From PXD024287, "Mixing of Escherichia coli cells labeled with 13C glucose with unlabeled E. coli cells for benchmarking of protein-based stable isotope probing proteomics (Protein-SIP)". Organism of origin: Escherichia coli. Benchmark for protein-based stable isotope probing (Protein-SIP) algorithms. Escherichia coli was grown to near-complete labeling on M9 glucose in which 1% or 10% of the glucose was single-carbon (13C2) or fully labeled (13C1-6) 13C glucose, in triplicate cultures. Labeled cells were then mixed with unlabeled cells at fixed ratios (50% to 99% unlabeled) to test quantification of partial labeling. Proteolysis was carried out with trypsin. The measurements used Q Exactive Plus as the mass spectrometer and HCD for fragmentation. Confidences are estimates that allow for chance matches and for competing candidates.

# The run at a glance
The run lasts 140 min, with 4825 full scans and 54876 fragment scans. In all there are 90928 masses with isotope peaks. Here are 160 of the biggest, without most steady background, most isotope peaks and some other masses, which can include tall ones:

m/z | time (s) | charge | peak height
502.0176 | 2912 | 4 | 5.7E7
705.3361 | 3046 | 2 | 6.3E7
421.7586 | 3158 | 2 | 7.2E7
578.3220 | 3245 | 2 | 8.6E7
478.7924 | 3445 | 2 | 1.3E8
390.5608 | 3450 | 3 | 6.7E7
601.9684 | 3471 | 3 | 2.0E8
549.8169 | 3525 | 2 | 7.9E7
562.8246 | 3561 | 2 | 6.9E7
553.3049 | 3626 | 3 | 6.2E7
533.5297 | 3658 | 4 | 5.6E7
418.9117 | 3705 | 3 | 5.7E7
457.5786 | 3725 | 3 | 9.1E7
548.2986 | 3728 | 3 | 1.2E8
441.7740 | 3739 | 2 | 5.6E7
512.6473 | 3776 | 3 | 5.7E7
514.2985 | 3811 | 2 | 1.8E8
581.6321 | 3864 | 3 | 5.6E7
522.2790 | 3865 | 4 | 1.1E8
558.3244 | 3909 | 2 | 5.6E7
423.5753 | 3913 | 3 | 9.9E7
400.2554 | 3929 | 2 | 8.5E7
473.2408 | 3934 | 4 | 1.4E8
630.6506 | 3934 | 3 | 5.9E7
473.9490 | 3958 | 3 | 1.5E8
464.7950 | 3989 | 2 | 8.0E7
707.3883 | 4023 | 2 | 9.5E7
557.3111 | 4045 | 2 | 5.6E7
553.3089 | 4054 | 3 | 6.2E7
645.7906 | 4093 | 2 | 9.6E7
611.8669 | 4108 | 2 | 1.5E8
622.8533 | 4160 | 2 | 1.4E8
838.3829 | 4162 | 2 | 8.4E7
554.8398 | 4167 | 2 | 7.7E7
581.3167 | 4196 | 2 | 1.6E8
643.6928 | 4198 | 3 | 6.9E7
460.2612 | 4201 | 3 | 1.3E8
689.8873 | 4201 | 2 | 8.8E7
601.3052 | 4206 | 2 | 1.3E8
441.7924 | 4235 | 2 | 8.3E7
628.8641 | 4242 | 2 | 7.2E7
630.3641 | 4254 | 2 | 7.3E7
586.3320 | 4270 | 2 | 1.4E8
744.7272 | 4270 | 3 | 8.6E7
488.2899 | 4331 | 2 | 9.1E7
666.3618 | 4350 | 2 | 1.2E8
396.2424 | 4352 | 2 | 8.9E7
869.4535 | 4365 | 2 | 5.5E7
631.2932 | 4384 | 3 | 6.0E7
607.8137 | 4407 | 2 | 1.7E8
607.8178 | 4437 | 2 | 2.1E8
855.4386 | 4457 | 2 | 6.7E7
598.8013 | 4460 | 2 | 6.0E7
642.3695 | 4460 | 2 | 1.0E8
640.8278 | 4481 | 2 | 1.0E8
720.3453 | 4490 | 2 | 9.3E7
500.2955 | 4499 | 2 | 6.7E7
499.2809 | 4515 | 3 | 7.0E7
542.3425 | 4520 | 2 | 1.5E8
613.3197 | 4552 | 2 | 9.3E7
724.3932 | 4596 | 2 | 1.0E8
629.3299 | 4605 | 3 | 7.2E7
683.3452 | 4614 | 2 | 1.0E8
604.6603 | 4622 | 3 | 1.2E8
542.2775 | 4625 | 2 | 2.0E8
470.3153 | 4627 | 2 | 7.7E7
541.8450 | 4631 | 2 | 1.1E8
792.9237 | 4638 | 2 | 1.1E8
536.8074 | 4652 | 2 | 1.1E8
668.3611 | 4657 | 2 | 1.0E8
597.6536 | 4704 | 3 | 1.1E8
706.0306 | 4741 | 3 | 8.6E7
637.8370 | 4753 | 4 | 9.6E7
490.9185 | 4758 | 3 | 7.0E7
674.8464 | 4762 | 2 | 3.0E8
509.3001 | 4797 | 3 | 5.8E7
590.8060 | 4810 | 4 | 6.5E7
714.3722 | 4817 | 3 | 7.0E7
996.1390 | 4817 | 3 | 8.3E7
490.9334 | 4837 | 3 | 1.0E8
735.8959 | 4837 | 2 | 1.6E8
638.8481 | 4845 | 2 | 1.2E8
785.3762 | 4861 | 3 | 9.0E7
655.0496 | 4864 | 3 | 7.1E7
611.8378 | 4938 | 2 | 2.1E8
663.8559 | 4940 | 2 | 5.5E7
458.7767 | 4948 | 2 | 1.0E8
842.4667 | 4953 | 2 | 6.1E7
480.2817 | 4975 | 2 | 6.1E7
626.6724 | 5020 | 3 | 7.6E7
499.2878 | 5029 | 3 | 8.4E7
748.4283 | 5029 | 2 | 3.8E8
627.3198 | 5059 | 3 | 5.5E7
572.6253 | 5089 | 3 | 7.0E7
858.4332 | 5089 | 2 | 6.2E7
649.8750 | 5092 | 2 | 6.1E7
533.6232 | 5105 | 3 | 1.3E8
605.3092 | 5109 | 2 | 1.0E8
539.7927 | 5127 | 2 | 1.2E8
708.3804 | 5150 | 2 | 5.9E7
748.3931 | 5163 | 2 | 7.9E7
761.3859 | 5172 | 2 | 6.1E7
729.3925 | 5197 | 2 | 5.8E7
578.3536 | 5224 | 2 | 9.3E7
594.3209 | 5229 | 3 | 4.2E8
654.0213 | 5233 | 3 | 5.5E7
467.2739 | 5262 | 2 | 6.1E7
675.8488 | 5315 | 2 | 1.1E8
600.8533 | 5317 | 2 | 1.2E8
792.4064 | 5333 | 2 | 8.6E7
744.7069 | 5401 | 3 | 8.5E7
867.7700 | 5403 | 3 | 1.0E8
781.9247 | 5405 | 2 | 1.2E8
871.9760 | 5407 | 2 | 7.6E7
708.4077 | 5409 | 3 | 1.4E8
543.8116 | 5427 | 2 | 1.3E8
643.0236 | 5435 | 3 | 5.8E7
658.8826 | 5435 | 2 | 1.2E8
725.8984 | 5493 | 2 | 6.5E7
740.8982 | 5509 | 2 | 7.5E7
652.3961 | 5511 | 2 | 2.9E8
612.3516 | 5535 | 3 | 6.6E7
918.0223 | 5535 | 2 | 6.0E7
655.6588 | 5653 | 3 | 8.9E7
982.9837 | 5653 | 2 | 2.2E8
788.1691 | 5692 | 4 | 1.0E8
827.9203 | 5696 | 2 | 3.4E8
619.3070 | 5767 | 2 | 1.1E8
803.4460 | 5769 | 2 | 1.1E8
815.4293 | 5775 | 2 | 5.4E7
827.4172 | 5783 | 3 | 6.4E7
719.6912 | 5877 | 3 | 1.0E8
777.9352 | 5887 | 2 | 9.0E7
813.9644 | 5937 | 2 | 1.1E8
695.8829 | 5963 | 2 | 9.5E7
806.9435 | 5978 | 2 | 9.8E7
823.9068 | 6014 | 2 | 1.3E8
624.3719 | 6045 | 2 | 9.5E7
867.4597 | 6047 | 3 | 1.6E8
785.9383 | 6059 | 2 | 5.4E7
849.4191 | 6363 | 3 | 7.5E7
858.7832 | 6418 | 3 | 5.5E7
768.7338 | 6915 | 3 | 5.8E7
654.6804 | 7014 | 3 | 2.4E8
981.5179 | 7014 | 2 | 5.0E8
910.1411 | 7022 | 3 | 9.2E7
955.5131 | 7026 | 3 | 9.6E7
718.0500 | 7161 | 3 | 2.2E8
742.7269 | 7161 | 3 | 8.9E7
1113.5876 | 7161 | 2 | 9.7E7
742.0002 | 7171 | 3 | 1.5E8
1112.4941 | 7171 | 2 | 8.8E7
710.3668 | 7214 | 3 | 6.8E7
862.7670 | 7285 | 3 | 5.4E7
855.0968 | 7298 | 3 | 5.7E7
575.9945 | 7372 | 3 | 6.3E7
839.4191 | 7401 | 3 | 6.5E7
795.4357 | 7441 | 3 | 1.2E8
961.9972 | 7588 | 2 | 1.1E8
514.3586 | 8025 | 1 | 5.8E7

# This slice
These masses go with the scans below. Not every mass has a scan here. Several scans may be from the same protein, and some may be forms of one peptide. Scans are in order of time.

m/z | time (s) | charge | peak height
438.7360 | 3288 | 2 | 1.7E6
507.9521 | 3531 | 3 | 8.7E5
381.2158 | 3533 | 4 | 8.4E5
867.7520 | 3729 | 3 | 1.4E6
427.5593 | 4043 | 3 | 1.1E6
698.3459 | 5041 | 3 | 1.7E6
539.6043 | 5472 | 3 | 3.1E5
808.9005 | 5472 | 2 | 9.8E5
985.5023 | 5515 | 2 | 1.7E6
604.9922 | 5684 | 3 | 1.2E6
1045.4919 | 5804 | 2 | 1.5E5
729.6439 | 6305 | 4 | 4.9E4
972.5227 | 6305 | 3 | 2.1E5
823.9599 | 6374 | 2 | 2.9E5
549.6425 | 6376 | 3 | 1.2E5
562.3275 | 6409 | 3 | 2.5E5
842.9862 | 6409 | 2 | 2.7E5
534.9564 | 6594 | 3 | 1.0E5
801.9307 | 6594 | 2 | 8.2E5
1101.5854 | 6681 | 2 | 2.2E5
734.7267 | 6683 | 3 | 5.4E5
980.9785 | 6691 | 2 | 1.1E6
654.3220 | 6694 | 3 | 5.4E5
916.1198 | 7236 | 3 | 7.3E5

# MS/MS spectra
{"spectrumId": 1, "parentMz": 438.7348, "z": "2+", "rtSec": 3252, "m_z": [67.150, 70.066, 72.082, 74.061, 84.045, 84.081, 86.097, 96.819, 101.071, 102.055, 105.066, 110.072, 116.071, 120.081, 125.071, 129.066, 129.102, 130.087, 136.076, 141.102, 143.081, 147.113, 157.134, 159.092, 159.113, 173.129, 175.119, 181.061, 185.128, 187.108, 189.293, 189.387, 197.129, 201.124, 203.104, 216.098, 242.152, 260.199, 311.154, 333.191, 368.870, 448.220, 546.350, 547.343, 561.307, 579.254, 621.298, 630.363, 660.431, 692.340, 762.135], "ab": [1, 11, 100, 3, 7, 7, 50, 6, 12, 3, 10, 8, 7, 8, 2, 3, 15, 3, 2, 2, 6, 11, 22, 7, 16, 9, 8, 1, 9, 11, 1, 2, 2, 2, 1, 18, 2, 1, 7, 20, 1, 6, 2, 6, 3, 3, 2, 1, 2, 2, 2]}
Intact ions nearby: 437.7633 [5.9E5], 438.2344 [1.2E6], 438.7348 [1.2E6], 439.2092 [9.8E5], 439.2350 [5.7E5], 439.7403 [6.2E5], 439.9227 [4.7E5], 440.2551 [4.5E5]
Peptide call: no peptide assigned

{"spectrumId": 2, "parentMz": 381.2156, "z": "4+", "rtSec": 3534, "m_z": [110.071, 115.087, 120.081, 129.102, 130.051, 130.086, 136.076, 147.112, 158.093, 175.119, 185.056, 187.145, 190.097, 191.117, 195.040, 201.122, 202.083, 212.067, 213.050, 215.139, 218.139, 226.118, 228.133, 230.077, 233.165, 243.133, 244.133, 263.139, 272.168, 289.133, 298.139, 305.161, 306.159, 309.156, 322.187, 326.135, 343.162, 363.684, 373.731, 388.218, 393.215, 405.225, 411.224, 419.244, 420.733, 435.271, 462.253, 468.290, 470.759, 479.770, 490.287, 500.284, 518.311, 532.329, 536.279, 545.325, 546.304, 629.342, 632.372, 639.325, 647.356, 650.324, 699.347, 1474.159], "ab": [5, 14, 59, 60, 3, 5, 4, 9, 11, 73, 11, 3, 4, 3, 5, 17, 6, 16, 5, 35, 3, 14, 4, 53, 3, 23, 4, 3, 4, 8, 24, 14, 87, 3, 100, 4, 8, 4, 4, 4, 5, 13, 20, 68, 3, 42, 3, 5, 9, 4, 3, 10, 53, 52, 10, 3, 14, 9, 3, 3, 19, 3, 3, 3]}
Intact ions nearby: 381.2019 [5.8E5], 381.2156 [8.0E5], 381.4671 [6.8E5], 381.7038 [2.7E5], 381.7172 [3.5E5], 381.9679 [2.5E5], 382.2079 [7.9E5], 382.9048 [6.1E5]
Peptide call: LKDKFPQTELFR
Estimated confidence: high, 90%
Lower-ranked matches: none found
From: Thiosulfate-binding protein (cysP, P16700)
Assigned peaks: 322.187: y(2)+, 175.119: y(1)+, 120.081: immonium F, 435.271: y(3)+, 647.356: y(5)-H2O+, 546.304: y(4)-H2O+, 305.161: y(2)-NH3+, 158.093: y(1)-NH3+, 479.770: b(8)++, 632.372: b(5)+, 420.733: b(7)-NH3++, 218.139: y(3)++

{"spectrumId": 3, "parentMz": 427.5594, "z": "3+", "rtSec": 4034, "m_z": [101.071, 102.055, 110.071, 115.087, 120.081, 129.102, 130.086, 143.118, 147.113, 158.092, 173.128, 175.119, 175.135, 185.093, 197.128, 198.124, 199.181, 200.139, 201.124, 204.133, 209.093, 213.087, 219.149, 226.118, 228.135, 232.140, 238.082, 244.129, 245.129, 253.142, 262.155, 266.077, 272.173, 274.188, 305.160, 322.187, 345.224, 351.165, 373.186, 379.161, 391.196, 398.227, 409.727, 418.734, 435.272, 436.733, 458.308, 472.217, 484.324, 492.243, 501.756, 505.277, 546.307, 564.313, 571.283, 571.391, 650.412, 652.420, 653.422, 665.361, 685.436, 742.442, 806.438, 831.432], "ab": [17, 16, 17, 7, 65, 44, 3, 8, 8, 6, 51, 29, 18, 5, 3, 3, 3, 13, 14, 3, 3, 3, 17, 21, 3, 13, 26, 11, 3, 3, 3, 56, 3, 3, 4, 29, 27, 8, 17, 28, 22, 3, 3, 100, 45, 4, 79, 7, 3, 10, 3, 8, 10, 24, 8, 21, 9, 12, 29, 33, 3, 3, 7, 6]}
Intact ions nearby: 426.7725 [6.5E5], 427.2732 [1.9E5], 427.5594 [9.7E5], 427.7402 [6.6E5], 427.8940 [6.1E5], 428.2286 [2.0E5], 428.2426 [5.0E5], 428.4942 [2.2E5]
Against scan 2, the neutral mass is about 241.18 Da lighter. Shared peaks include that scan's y(1)+, y(2)+ and y(3)+. Shifted by that mass: scan 2's b(5)+ to 391.196 (b(3)+ here).
Peptide call: DKFPQTELFR
Estimated confidence: very high, 99%
Lower-ranked matches: none found
From: Thiosulfate-binding protein (cysP, P16700)
Assigned peaks: 120.081: immonium F, 435.272: y(3)+, 665.361: y(5)+, 175.119: y(1)+, 322.187: y(2)+, 564.313: y(4)+, 391.196: b(3)+, 226.118: b(2)-H2O+, 373.186: b(3)-H2O+, 101.071: immonium Q, 102.055: immonium E, 244.129: b(2)+, 546.307: y(4)-H2O+, 158.092: y(1)-NH3+, 436.733: y(7)-H2O++, 305.160: y(2)-NH3+

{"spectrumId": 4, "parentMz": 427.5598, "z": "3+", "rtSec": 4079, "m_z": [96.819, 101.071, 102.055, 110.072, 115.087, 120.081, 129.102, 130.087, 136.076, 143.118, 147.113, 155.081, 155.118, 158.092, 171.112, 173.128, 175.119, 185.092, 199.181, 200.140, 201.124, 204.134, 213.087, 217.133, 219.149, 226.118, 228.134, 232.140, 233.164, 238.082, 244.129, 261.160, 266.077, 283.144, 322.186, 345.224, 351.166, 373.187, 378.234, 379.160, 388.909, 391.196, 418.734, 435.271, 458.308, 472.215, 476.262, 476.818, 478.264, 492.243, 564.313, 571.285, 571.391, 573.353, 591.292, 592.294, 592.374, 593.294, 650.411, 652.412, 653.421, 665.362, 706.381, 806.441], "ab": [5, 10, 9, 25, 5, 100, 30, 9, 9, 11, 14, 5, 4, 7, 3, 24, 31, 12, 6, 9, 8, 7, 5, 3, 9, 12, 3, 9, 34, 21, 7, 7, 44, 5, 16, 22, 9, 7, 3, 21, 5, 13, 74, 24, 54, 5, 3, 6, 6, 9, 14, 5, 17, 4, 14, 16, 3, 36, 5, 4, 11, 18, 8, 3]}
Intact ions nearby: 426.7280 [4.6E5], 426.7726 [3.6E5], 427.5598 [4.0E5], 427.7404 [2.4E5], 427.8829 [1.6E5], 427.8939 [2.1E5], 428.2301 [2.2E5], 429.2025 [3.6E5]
Same precursor as scan 3. Recurring here: scan 3's b(2)+, b(3)+, y(1)+, y(2)+, y(3)+, y(4)+ and y(5)+.
Peptide call: DKFPQTELFR
Estimated confidence: very high, 99%
Lower-ranked matches: none found
From: Thiosulfate-binding protein (cysP, P16700)
Assigned peaks: 120.081: immonium F, 175.119: y(1)+, 435.271: y(3)+, 665.362: y(5)+, 322.186: y(2)+, 564.313: y(4)+, 391.196: b(3)+, 226.118: b(2)-H2O+, 101.071: immonium Q, 102.055: immonium E, 158.092: y(1)-NH3+, 244.129: b(2)+, 373.187: b(3)-H2O+

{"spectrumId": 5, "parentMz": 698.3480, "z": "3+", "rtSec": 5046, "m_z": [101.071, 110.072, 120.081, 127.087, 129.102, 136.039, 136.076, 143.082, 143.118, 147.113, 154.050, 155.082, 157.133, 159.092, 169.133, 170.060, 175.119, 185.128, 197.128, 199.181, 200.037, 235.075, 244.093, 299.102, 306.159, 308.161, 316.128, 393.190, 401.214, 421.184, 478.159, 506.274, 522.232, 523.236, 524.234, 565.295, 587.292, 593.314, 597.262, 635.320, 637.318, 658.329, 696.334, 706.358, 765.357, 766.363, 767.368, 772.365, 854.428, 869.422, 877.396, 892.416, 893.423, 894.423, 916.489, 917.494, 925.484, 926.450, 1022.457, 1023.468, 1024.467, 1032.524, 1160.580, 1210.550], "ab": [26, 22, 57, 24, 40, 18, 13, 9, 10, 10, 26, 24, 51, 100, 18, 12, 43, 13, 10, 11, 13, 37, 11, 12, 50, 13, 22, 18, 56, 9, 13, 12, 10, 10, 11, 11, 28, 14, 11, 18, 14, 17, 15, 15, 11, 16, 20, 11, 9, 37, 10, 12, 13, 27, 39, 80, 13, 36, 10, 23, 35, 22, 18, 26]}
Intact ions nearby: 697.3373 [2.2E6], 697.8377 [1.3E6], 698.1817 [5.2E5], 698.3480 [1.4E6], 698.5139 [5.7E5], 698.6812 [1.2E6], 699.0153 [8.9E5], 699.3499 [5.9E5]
Peptide call: LLFHLDDANQGPNAWPER
Estimated confidence: very high, 99%
Lower-ranked matches: none found
From: Phosphoenolpyruvate-dependent phosphotransferase system (ptsP, P37177)
Assigned peaks: 159.092: immonium W, 120.081: immonium F, 401.214: y(3)+, 175.119: y(1)+, 869.422: y(7)+, 926.450: y(8)+, 587.292: y(4)+, 101.071: immonium Q, 110.072: immonium H, 658.329: y(5)+, 925.484: b(8)+, 199.181: a(2)+, 772.365: y(6)+, 854.428: b(7)+

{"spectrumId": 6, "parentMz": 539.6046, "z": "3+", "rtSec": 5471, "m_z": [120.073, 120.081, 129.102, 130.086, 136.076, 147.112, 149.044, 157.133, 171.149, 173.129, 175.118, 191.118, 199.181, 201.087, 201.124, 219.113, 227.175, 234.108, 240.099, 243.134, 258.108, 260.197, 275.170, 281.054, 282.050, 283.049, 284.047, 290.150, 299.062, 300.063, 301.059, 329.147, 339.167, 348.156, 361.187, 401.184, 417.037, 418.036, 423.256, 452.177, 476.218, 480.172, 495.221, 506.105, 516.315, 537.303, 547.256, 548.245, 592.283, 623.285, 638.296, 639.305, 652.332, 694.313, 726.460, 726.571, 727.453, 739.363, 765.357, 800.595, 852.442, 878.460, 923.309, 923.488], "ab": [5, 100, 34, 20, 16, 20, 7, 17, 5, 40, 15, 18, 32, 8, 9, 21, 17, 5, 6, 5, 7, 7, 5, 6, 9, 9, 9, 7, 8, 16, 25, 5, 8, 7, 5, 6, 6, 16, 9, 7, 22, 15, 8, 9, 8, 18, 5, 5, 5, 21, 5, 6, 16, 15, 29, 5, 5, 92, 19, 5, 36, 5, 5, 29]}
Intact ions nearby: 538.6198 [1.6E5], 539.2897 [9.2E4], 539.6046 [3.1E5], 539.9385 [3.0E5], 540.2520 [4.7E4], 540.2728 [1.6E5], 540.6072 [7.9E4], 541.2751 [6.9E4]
Peptide call: FAEQFAALSDNYLK
Estimated confidence: very high, 99%
Lower-ranked matches: none found
From: Phosphoenolpyruvate-dependent phosphotransferase system (ptsP, P37177)
Assigned peaks: 120.081: immonium F, 739.363: y(6)+, 173.129: internal-LS-CO, 852.442: y(7)+, 129.102: y(1)-H2O+, 923.488: y(8)+, 476.218: b(4)+, 219.113: b(2)+, 623.285: b(5)+, 147.112: y(1)+, 130.086: y(1)-NH3+, 765.357: b(7)+, 537.303: y(4)+, 191.118: a(2)+, 136.076: immonium Y, 652.332: y(5)+, 480.172: internal-SDNY, 694.313: b(6)+, 423.256: y(3)+, 201.124: internal-LS, 201.087: internal-AE, 260.197: y(2)+, 258.108: internal-EQ, 348.156: b(3)+, 290.150: internal-FAA, 240.099: internal-EQ-H2O, 329.147: internal-AEQ

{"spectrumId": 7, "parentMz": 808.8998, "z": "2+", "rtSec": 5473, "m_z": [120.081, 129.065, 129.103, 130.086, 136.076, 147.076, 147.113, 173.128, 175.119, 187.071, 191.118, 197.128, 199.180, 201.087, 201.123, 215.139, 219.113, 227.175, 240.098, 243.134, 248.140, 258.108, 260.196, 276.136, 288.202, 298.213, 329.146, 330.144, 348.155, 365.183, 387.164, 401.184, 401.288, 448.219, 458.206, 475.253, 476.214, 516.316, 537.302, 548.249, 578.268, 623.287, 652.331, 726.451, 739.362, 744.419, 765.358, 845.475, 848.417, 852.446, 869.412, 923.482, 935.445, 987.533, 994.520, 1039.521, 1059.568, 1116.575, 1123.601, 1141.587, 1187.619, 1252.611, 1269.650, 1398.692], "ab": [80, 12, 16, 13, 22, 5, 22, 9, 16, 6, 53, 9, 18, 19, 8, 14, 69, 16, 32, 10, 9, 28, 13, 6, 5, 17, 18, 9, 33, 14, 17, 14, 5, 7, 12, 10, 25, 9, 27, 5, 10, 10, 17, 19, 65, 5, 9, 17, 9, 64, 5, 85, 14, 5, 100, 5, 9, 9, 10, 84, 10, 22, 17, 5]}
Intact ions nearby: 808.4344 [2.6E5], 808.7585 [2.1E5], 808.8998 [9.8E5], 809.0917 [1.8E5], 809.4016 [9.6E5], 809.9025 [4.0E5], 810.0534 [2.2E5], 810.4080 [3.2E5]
The same neutral mass as scan 6, at another charge and at about the same time. The peaks in common include that scan's b(7)+, y(1)+, y(2)+, y(4)+, y(5)+, y(6)+, y(7)+ and y(8)+.
Peptide call: FAEQFAALSDNYLK
Estimated confidence: very high, 99%
Lower-ranked matches: none found
From: Phosphoenolpyruvate-dependent phosphotransferase system (ptsP, P37177)
Assigned peaks: 994.520: y(9)+, 923.482: y(8)+, 1141.587: y(10)+, 120.081: immonium F, 219.113: b(2)+, 739.362: y(6)+, 852.446: y(7)+, 191.118: a(2)+, 348.155: b(3)+, 240.098: internal-EQ-H2O, 258.108: internal-EQ, 537.302: y(4)+, 476.214: b(4)+, 1252.611: y(11)-NH3+, 147.113: y(1)+, 136.076: immonium Y, 201.087: internal-AE, 329.146: internal-AEQ, 1269.650: y(11)+, 652.331: y(5)+, 129.103: y(1)-H2O+, 260.196: y(2)+, 130.086: y(1)-NH3+, 458.206: b(4)-H2O+, 623.287: b(5)+, 173.128: internal-LS-CO, 765.358: b(7)+, 248.140: internal-QF-CO, 330.144: b(3)-H2O+, 201.123: internal-LS, 448.219: a(4)+, 276.136: internal-QF, 1398.692: y(12)+

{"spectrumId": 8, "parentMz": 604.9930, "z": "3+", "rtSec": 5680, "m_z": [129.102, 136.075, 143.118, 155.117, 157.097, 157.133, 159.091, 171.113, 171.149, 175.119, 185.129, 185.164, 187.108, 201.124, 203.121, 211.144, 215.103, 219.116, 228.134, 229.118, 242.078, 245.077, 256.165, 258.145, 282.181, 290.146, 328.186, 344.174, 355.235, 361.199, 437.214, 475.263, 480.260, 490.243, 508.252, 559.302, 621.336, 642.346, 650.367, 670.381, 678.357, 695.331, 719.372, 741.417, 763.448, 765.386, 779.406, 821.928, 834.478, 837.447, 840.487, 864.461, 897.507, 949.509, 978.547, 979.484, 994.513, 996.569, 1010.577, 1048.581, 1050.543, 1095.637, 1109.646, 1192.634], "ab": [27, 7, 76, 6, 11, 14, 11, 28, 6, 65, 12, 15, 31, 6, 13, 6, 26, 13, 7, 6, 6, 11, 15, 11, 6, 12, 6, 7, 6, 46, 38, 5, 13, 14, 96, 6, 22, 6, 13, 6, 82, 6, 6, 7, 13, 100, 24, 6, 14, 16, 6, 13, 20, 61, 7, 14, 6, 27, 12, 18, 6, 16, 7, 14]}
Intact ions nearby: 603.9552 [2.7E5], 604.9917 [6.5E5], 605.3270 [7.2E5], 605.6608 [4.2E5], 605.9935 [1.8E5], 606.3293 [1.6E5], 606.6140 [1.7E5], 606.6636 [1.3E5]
Peptide call: GIGLTHALADVSGLAFDR
Estimated confidence: very high, 99%
Lower-ranked matches: none found
From: Uncharacterized protein YcbX (ycbX, P75863)
Assigned peaks: 765.386: y(7)+, 508.252: y(4)+, 678.357: y(6)+, 143.118: a(2)+, 175.119: y(1)+, 949.509: b(10)+, 437.214: y(3)+, 187.108: internal-VS, 171.113: b(2)+, 215.103: internal-DV, 621.336: y(5)+, 1048.581: b(11)+, 256.165: internal-ALA, 834.478: b(9)+, 490.243: y(9)++, 157.133: internal-AL-CO, 979.484: y(9)+, 1192.634: b(13)+, 650.367: b(7)+, 864.461: y(8)+, 763.448: b(8)+, 185.129: internal-AL, 290.146: y(2)+, 258.145: internal-SGL, 228.134: b(3)+, 821.928: y(16)++, 559.302: b(12)-H2O++, 475.263: b(10)++

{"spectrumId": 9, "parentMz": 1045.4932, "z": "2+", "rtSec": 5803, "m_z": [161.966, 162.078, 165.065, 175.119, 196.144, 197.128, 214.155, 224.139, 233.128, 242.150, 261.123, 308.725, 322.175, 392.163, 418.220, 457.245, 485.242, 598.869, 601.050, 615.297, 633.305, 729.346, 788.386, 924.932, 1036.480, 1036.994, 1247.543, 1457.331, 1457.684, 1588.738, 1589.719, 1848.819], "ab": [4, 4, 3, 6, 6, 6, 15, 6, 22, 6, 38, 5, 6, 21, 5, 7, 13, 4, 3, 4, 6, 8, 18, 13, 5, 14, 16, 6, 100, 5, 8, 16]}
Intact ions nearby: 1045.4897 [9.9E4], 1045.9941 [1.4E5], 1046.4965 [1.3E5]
Peptide call: QLPYMPISEENPC(cam)LGWR
Estimated confidence: high, 90%
Lower-ranked matches: none found
From: Phosphoenolpyruvate-dependent phosphotransferase system (ptsP, P37177)
Assigned peaks: 1457.684: y(12)+, 261.123: internal-PY, 233.128: internal-PY-CO, 392.163: internal-PYM, 788.386: y(6)+, 1247.543: y(10)+, 214.155: a(2)+, 485.242: b(4)-NH3+, 924.932: y(15)++, 729.346: y(12)++, 633.305: b(5)+, 175.119: y(1)+, 224.139: b(2)-H2O+, 242.150: b(2)+, 322.175: b(3)-NH3+, 418.220: y(3)+, 1588.738: y(13)+, 615.297: b(5)-H2O+

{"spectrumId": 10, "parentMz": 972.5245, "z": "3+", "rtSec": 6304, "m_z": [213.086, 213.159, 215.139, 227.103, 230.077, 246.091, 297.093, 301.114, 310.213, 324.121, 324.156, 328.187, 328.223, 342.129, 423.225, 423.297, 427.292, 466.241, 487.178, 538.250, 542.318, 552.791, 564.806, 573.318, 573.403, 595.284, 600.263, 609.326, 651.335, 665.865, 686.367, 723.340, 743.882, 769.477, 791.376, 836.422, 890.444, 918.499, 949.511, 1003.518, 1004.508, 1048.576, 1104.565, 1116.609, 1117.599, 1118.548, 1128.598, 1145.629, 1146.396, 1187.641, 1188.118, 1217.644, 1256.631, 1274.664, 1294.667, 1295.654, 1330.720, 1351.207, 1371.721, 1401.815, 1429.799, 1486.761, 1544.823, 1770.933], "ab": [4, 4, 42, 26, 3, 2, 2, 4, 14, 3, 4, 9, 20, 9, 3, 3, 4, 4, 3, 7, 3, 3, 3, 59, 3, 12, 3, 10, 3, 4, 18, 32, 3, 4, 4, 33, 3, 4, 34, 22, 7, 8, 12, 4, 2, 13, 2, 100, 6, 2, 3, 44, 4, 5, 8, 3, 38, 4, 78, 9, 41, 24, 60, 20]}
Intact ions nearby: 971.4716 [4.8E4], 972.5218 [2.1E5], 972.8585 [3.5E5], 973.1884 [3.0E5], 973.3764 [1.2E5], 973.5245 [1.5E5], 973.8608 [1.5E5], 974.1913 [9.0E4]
Peptide call: TLIVDGYRGELLVDPEPVLLQEYQR
Estimated confidence: very high, 99%
Lower-ranked matches: none found
From: Phosphoenolpyruvate-dependent phosphotransferase system (ptsP, P37177)
Assigned peaks: 1145.629: y(9)+, 1371.721: y(11)+, 1544.823: b(14)+, 573.318: y(9)++, 1217.644: b(11)+, 215.139: b(2)+, 1429.799: b(13)+, 1330.720: b(12)+, 949.511: y(7)+, 836.422: y(6)+, 723.340: y(5)+, 227.103: internal-PE, 1486.761: y(12)+, 328.223: b(3)+, 1770.933: b(16)+, 686.367: y(11)++, 310.213: b(3)-H2O+, 595.284: y(4)+, 1104.565: b(10)+, 609.326: b(11)++, 328.187: internal-IVD, 342.129: internal-DPE, 1401.815: a(13)+, 1294.667: y(22)++, 1048.576: y(8)+, 1274.664: y(10)+, 466.241: y(3)+, 324.156: internal-PEP, 427.292: b(4)+, 1351.207: y(23)++, 213.159: internal-IV, 665.865: b(12)++, 918.499: b(8)+, 213.086: internal-DP, 743.882: y(12)++, 564.806: y(9)-NH3++, 423.297: internal-PVLL, 552.791: b(10)++, 324.121: internal-DPE-H2O, 542.318: b(5)+, 423.225: internal-PEPV, 1187.641: y(20)++, 1128.598: y(9)-NH3+

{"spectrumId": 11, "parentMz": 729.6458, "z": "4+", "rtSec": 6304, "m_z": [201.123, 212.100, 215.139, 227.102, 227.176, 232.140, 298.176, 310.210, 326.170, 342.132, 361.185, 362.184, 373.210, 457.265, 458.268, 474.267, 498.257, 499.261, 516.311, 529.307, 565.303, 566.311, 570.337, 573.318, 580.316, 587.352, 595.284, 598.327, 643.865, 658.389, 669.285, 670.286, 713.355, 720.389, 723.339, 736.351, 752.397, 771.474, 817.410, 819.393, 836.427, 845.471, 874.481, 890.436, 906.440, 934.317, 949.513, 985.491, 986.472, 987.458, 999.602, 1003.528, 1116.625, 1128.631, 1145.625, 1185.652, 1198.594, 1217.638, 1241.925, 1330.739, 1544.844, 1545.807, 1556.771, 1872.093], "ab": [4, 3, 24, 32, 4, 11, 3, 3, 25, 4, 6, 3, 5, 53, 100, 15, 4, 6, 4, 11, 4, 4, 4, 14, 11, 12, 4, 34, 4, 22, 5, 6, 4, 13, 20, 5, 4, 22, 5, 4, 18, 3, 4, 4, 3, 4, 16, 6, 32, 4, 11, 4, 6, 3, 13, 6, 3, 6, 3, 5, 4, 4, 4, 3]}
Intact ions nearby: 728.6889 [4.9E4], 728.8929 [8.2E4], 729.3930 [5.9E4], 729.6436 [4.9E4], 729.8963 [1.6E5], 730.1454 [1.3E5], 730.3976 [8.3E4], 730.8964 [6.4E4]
Same neutral mass as scan 10, at another charge and at about the same time. Shared peaks include scan 10's b(12)+, b(14)+, y(4)+, y(5)+, y(6)+, y(7)+, y(9)+ and y(9)++.
Peptide call: TLIVDGYRGELLVDPEPVLLQEYQR
Estimated confidence: high, 90%
Lower-ranked matches: none found
From: Phosphoenolpyruvate-dependent phosphotransferase system (ptsP, P37177)
Assigned peaks: 215.139: b(2)+, 723.339: y(5)+, 836.427: y(6)+, 949.513: y(7)+, 573.318: y(9)++, 1145.625: y(9)+, 1217.638: b(11)+, 1330.739: b(12)+, 595.284: y(4)+, 1544.844: b(14)+, 819.393: y(6)-NH3+, 310.210: b(3)-H2O+

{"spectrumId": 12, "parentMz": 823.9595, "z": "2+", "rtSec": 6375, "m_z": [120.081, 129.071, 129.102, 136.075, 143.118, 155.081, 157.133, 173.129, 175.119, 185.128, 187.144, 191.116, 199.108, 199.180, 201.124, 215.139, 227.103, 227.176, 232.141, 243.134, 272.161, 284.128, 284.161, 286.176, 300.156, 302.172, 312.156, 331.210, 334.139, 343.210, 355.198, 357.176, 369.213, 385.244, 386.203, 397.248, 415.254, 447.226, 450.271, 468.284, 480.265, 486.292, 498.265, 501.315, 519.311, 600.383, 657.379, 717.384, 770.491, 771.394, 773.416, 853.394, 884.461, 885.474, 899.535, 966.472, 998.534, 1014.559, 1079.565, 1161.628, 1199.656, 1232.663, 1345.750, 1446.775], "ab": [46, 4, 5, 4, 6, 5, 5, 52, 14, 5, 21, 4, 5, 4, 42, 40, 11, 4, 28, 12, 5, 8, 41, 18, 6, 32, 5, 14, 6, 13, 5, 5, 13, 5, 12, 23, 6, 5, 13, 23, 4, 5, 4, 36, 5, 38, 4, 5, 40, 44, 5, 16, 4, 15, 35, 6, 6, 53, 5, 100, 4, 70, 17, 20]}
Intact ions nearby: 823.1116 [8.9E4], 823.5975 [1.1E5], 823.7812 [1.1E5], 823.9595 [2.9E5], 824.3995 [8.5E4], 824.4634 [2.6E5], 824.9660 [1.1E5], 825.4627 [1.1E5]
Peptide call: TVTLAFDEGIVGLVGR
Estimated confidence: very high, 99%
Lower-ranked matches: none found
From: Phosphoenolpyruvate-dependent phosphotransferase system (ptsP, P37177)
Assigned peaks: 1161.628: y(11)+, 1232.663: y(12)+, 1014.559: y(10)+, 173.129: a(2)+, 120.081: immonium F, 201.124: b(2)+, 284.161: b(3)-H2O+, 770.491: y(8)+, 215.139: internal-TL, 600.383: y(6)+, 501.315: y(5)+, 899.535: y(9)+, 302.172: b(3)+, 232.141: y(2)+, 468.284: b(5)-H2O+, 397.248: b(4)-H2O+, 187.144: internal-TL-CO, 286.176: internal-TLA, 1345.750: y(13)+, 331.210: y(3)+, 175.119: y(1)+, 450.271: y(9)++, 334.139: internal-AFD, 415.254: b(4)+, 300.156: internal-EGI, 185.128: internal-LA, 486.292: b(5)+, 447.226: internal-LAFD, 157.133: internal-LA-CO, 385.244: internal-VTLA

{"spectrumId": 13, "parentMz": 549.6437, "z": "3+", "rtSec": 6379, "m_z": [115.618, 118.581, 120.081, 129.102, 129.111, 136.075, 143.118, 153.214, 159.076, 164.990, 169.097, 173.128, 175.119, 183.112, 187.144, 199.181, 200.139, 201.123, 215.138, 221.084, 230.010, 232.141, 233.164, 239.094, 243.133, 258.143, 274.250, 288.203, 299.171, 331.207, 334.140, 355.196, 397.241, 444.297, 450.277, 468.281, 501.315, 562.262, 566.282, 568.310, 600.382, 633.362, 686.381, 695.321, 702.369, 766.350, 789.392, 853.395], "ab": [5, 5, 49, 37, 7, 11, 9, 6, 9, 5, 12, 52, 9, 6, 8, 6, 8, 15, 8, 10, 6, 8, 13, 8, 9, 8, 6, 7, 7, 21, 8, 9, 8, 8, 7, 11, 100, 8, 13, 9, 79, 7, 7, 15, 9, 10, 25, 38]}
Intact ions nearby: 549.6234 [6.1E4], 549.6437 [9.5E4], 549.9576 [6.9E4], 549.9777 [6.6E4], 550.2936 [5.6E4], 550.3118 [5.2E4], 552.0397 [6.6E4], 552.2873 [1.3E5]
Same neutral mass as scan 12, in a different charge state and at about the same time. Shared peaks include scan 12's b(2)+, y(1)+, y(2)+, y(3)+, y(5)+ and y(6)+.
Peptide call: TVTLAFDEGIVGLVGR
Estimated confidence: very high, 99%
Lower-ranked matches: none found
From: Phosphoenolpyruvate-dependent phosphotransferase system (ptsP, P37177)
Assigned peaks: 501.315: y(5)+, 600.382: y(6)+, 173.128: a(2)+, 120.081: immonium F, 331.207: y(3)+, 201.123: b(2)+, 468.281: b(5)-H2O+, 175.119: y(1)+, 334.140: internal-AFD, 215.138: internal-TL, 232.141: y(2)+, 187.144: internal-TL-CO, 397.241: b(4)-H2O+, 444.297: y(4)+, 633.362: b(6)+, 183.112: b(2)-H2O+

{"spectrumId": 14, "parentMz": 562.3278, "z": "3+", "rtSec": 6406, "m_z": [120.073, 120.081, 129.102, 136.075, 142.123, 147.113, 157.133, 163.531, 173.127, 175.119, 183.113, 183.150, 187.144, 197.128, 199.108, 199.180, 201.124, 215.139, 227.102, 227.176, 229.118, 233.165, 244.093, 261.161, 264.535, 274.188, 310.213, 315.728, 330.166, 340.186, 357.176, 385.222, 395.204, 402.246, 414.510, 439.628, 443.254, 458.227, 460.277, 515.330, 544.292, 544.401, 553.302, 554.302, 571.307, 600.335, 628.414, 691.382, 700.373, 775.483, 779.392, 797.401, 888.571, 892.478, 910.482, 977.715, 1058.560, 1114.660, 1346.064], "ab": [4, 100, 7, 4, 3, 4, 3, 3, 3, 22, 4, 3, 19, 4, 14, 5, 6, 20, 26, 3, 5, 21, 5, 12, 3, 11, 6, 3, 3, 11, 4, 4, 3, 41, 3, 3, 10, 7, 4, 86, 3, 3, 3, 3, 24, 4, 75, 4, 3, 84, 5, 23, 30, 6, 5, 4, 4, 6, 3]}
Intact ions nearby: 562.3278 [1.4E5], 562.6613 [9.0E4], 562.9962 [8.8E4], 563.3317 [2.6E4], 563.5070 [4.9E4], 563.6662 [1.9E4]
Peptide call: ITLDQPEIFLIQVR
Estimated confidence: very high, 99%
Lower-ranked matches: none found
From: Phosphoenolpyruvate-dependent phosphotransferase system (ptsP, P37177)
Assigned peaks: 120.081: immonium F, 515.330: y(4)+, 775.483: y(6)+, 628.414: y(5)+, 402.246: y(3)+, 888.571: y(7)+, 227.102: internal-PE, 571.307: b(5)+, 797.401: b(7)+, 175.119: y(1)+, 233.165: internal-IF-CO, 215.139: b(2)+, 187.144: a(2)+, 199.108: internal-PE-CO, 261.161: internal-IF, 274.188: y(2)+, 340.186: internal-PEI, 443.254: b(4)+, 458.227: internal-TLDQ, 310.213: b(3)-H2O+, 892.478: b(8)-H2O+, 201.124: internal-LD-CO, 1114.660: y(9)+, 199.180: internal-LI-CO, 779.392: b(7)-H2O+, 229.118: internal-LD, 910.482: b(8)+, 244.093: internal-DQ, 357.176: internal-LDQ, 600.335: internal-PEIFL, 385.222: y(3)-NH3+, 197.128: b(2)-H2O+, 330.166: internal-TLD, 553.302: b(5)-H2O+, 227.176: internal-LI

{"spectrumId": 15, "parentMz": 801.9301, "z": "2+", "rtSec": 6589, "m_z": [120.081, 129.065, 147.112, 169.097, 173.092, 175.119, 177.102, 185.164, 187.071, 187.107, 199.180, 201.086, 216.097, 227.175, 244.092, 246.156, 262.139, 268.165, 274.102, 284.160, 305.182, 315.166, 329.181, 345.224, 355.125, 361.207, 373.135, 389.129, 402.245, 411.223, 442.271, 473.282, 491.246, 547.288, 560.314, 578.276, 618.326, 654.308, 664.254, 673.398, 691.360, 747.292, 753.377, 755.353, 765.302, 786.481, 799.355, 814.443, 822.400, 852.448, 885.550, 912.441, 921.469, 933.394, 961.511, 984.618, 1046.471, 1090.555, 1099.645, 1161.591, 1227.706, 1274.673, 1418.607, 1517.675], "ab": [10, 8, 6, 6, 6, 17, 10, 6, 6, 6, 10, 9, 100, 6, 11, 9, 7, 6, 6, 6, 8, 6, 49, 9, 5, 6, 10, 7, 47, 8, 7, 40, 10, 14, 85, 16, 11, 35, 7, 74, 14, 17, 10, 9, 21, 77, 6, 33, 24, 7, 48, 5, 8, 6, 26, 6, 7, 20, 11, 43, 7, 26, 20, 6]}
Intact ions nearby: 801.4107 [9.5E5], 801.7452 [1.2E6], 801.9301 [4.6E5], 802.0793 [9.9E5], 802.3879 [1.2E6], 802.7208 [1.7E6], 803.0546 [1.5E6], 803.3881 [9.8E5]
Peptide call: TNILAEFPVAWVDK
Estimated confidence: very high, 99%
Lower-ranked matches: none found
From: Thiosulfate-binding protein (cysP, P16700)
Assigned peaks: 216.097: b(2)+, 329.181: b(3)+, 1161.591: y(10)+, 814.443: y(7)+, 961.511: y(8)+, 1274.673: y(11)+, 1090.555: y(9)+, 547.288: y(4)+, 618.326: y(5)+, 120.081: immonium F, 262.139: y(2)+, 147.112: y(1)+, 361.207: y(3)+, 268.165: internal-PVA
Looks chimeric with: GFSGEDATPALEGADVVLISAGVAR/3 at m/z 801.41, with 175.119: y(1)+, 246.156: y(2)+, 345.224: y(3)+, 402.245: y(4)+, 473.282: y(5)+, 560.314: y(6)+, 664.254: b(7)+, 673.398: y(7)+, 765.302: b(8)+, 786.481: y(8)+, 885.550: y(9)+, 933.394: b(10)+, 984.618: y(10)+, 1046.471: b(11)+, 1099.645: y(11)+, 1227.706: y(13)+, 1418.607: b(15)+, 1517.675: b(16)+

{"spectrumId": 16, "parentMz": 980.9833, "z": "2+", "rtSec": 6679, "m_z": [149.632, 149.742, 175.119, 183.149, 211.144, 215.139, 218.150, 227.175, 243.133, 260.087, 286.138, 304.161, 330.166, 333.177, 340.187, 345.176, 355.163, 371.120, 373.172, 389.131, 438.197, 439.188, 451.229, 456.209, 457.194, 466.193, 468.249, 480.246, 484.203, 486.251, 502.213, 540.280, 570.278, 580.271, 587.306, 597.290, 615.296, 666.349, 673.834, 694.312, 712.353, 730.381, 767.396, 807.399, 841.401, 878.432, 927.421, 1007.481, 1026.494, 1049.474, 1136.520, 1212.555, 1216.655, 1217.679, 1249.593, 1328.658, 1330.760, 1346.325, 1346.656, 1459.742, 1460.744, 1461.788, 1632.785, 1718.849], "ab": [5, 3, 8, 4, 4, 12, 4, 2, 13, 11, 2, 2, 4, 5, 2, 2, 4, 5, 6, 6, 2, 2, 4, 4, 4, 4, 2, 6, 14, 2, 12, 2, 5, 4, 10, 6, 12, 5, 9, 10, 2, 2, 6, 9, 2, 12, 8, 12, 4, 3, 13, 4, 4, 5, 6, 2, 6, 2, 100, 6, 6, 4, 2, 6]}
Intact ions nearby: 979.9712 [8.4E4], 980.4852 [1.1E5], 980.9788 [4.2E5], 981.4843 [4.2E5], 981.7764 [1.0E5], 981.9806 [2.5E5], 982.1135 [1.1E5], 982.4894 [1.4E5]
Peptide call: LESGDLPLEEALNEFER
Estimated confidence: very high, 99%
Lower-ranked matches: none found
From: Exodeoxyribonuclease 7 small subunit (xseB, P0A8H1)
Assigned peaks: 1346.656: y(11)+, 484.203: b(5)-H2O+, 243.133: b(2)+, 1136.520: y(9)+, 215.139: a(2)+, 615.296: b(6)+, 878.432: y(7)+, 502.213: b(5)+, 1007.481: y(8)+, 260.087: internal-SGD, 694.312: y(5)+, 587.306: a(6)+, 807.399: y(6)+, 673.834: y(11)++, 175.119: y(1)+, 597.290: b(6)-H2O+, 1249.593: y(10)+, 373.172: internal-SGDL, 1460.744: y(12)+ isotope, 1459.742: y(12)+, 389.131: internal-ESGD, 580.271: y(4)+, 451.229: y(3)+, 330.166: b(3)+, 211.144: internal-LP, 183.149: internal-LP-CO, 340.187: internal-PLE, 304.161: y(2)+, 730.381: y(12)++, 1328.658: y(11)-H2O+, 712.353: b(7)+, 286.138: internal-GDL

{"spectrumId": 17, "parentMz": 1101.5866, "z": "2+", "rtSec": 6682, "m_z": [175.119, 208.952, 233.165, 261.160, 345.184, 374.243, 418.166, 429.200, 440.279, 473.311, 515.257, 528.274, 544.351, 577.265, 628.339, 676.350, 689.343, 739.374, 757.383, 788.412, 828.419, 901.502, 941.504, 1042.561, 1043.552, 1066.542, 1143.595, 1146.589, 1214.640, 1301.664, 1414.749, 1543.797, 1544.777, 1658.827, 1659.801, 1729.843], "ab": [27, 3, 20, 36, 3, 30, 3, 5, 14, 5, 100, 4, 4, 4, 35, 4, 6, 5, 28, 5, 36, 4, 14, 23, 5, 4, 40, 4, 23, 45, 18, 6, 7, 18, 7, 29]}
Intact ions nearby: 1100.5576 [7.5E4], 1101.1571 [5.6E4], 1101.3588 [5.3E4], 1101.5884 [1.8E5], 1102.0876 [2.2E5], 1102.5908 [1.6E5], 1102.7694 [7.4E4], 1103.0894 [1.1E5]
Peptide call: FILVADELSATTLAELPQDR
Estimated confidence: very high, 99%
Lower-ranked matches: none found
From: Phosphoenolpyruvate-dependent phosphotransferase system (ptsP, P37177)
Assigned peaks: 515.257: y(4)+, 1301.664: y(12)+, 1143.595: y(10)+, 828.419: y(7)+, 261.160: b(2)+, 628.339: y(5)+, 374.243: b(3)+, 1729.843: y(16)+, 757.383: y(6)+, 175.119: y(1)+, 1042.561: y(9)+, 1214.640: y(11)+, 233.165: a(2)+, 1414.749: y(13)+, 1658.827: y(15)+, 941.504: y(8)+, 1543.797: y(14)+, 473.311: b(4)+, 788.412: b(7)+, 429.200: internal-ADEL, 739.374: y(6)-H2O+, 901.502: b(8)+, 544.351: b(5)+

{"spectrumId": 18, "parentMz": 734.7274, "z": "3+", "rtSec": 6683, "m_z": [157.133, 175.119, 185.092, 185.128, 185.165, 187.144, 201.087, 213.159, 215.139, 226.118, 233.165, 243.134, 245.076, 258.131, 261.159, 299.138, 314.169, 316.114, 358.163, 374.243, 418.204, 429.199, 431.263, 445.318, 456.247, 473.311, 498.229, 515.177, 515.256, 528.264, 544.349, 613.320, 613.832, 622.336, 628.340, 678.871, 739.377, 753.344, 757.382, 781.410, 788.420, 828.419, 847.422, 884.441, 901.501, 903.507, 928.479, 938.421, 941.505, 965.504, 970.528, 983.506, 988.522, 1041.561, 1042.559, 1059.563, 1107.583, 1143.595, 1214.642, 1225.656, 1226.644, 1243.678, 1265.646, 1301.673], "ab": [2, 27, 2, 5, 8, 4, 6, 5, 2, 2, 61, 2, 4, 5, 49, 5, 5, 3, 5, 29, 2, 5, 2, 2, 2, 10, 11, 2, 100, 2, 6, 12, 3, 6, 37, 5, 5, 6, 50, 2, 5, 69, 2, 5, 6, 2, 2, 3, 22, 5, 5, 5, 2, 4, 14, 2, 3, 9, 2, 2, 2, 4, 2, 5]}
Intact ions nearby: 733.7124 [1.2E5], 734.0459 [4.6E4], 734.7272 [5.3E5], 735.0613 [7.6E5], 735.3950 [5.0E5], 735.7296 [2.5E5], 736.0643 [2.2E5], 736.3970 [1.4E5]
Same neutral mass as scan 17, at another charge and at about the same time. The peaks in common include that scan's y(5)+, y(6)+, y(7)+, y(8)+, y(9)+, y(10)+, y(11)+ and y(12)+.
Peptide call: FILVADELSATTLAELPQDR
Estimated confidence: very high, 99%
Lower-ranked matches: none found
From: Phosphoenolpyruvate-dependent phosphotransferase system (ptsP, P37177)
Assigned peaks: 515.256: y(4)+, 828.419: y(7)+, 233.165: a(2)+, 757.382: y(6)+, 261.159: b(2)+, 628.340: y(5)+, 374.243: b(3)+, 175.119: y(1)+, 941.505: y(8)+, 1042.559: y(9)+, 498.229: y(4)-NH3+, 473.311: b(4)+, 1143.595: y(10)+, 185.165: internal-LV-CO, 901.501: b(8)+, 544.349: b(5)+, 201.087: internal-AE, 1301.673: y(12)+, 788.420: b(7)+, 429.199: internal-ADEL, 739.377: y(6)-H2O+, 258.131: y(4)++, 970.528: b(9)-H2O+, 213.159: internal-LV, 314.169: internal-LAE, 185.128: internal-LA, 1041.561: b(10)-H2O+, 187.144: internal-TL-CO, 245.076: internal-DE, 316.114: internal-ADE, 226.118: internal-PQ, 1059.563: b(10)+, 243.134: internal-EL, 215.139: internal-TL, 1214.642: y(11)+, 445.318: a(4)+, 418.204: y(3)+, 157.133: internal-LA-CO

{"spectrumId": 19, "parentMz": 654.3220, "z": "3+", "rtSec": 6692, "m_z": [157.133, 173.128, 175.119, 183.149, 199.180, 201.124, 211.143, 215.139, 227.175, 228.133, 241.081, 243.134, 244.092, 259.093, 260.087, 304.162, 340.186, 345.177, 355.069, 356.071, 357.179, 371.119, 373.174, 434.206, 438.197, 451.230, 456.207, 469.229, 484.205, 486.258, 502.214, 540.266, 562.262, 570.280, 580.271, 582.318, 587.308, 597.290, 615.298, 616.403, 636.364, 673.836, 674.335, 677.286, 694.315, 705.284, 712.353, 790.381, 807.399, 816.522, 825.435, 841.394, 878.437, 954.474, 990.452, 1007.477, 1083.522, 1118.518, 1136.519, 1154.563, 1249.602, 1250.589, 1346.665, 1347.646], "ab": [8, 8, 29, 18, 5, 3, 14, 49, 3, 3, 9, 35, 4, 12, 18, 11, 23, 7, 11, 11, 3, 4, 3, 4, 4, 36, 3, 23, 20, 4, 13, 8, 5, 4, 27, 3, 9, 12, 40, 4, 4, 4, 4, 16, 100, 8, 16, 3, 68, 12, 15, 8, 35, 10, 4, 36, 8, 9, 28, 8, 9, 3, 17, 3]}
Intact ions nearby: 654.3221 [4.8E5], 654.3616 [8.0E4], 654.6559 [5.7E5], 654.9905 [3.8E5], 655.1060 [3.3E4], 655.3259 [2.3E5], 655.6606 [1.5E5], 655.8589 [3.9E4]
Same neutral mass as scan 16, at another charge and at about the same time. Recurring here: that scan's y(5)+, y(6)+, y(7)+, y(8)+, y(9)+, y(10)+, y(11)+ and y(11)++.
Peptide call: LESGDLPLEEALNEFER
Estimated confidence: very high, 99%
Lower-ranked matches: none found
From: Exodeoxyribonuclease 7 small subunit (xseB, P0A8H1)
Assigned peaks: 694.315: y(5)+, 807.399: y(6)+, 215.139: a(2)+, 615.298: b(6)+, 451.230: y(3)+, 1007.477: y(8)+, 243.134: b(2)+, 878.437: y(7)+, 175.119: y(1)+, 1136.519: y(9)+, 580.271: y(4)+, 469.229: internal-PLEE, 340.186: internal-PLE, 484.205: b(5)-H2O+, 183.149: internal-LP-CO, 260.087: internal-SGD, 1346.665: y(11)+, 677.286: y(5)-NH3+, 712.353: b(7)+, 825.435: b(8)+, 211.143: internal-LP, 502.214: b(5)+, 597.290: b(6)-H2O+, 259.093: internal-EE, 304.162: y(2)+, 954.474: b(9)+, 241.081: internal-EE-H2O, 1249.602: y(10)+, 1118.518: y(9)-H2O+, 1083.522: b(10)+, 1154.563: b(11)+, 540.266: internal-PLEEA, 562.262: y(4)-H2O+, 434.206: y(3)-NH3+, 244.092: internal-NE, 674.335: y(11)++ isotope, 990.452: y(8)-NH3+, 673.836: y(11)++, 373.174: internal-SGDL, 357.179: internal-LNE, 228.133: internal-LN

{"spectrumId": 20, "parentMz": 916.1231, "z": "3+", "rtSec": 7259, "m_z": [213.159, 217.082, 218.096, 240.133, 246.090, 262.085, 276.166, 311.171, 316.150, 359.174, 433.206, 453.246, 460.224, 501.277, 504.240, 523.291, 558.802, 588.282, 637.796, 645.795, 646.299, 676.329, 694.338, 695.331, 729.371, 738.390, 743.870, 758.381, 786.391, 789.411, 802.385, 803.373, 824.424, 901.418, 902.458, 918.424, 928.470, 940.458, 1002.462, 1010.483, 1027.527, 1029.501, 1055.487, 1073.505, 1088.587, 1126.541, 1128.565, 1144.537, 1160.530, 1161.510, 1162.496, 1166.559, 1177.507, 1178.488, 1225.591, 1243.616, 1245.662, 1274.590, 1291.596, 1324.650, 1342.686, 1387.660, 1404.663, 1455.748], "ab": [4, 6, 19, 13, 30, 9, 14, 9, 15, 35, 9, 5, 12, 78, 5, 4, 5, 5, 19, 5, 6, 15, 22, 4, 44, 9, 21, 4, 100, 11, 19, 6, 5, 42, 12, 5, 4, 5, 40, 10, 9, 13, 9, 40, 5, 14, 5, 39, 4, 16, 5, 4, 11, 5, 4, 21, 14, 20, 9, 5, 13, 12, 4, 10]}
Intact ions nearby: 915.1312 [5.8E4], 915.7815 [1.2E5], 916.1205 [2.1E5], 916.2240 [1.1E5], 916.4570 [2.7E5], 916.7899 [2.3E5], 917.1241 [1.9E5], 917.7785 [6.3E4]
Peptide call: unassigned
Seems to contain ions of: NMITGAAQM(ox)DGAILVVAATDGPMPQTR/3 at m/z 915.78, with 246.090: b(2)+, 276.166: y(2)+, 359.174: b(3)+, 460.224: b(4)+, 501.277: y(4)+, 588.282: b(6)+, 729.371: y(6)+, 786.391: y(7)+, 901.418: y(8)+, 1002.462: y(9)+, 1073.505: y(10)+, 1144.537: y(11)+, 1243.616: y(12)+, 1342.686: y(13)+

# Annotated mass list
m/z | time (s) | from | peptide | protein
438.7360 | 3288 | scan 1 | unknown | -
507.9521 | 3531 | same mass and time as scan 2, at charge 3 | LKDKFPQTELFR | cysP
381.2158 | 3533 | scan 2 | LKDKFPQTELFR | cysP
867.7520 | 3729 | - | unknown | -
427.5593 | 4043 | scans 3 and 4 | DKFPQTELFR | cysP
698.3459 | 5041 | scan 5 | LLFHLDDANQGPNAWPER | ptsP
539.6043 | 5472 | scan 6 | FAEQFAALSDNYLK | ptsP
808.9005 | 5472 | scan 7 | FAEQFAALSDNYLK | ptsP
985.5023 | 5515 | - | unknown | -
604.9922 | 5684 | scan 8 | GIGLTHALADVSGLAFDR | ycbX
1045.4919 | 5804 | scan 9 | QLPYMPISEENPC(cam)LGWR | ptsP
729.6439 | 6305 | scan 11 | TLIVDGYRGELLVDPEPVLLQEYQR | ptsP
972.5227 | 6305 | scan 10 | TLIVDGYRGELLVDPEPVLLQEYQR | ptsP
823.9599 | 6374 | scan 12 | TVTLAFDEGIVGLVGR | ptsP
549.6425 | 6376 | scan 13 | TVTLAFDEGIVGLVGR | ptsP
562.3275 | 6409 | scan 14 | ITLDQPEIFLIQVR | ptsP
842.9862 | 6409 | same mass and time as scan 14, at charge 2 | ITLDQPEIFLIQVR | ptsP
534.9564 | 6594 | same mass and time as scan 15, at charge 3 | TNILAEFPVAWVDK | cysP
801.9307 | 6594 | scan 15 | TNILAEFPVAWVDK | cysP
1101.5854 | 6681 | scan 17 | FILVADELSATTLAELPQDR | ptsP
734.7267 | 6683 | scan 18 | FILVADELSATTLAELPQDR | ptsP
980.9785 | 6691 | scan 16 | LESGDLPLEEALNEFER | xseB
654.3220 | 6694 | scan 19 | LESGDLPLEEALNEFER | xseB
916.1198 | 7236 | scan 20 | unknown | -

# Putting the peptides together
- Scans 2, 3, 4 and 15: 3 peptides of Thiosulfate-binding protein (cysP, P16700). These scans cover residues 240-253 and 296-307 of its 338 residues.
- Scans 5, 6, 7, 9, 10, 11, 12, 13, 14, 17 and 18: 7 peptides of Phosphoenolpyruvate-dependent phosphotransferase system (ptsP, P37177). These scans cover residues 65-80, 279-292, 305-342, 383-407, 507-523 and 527-540 of its 748 residues.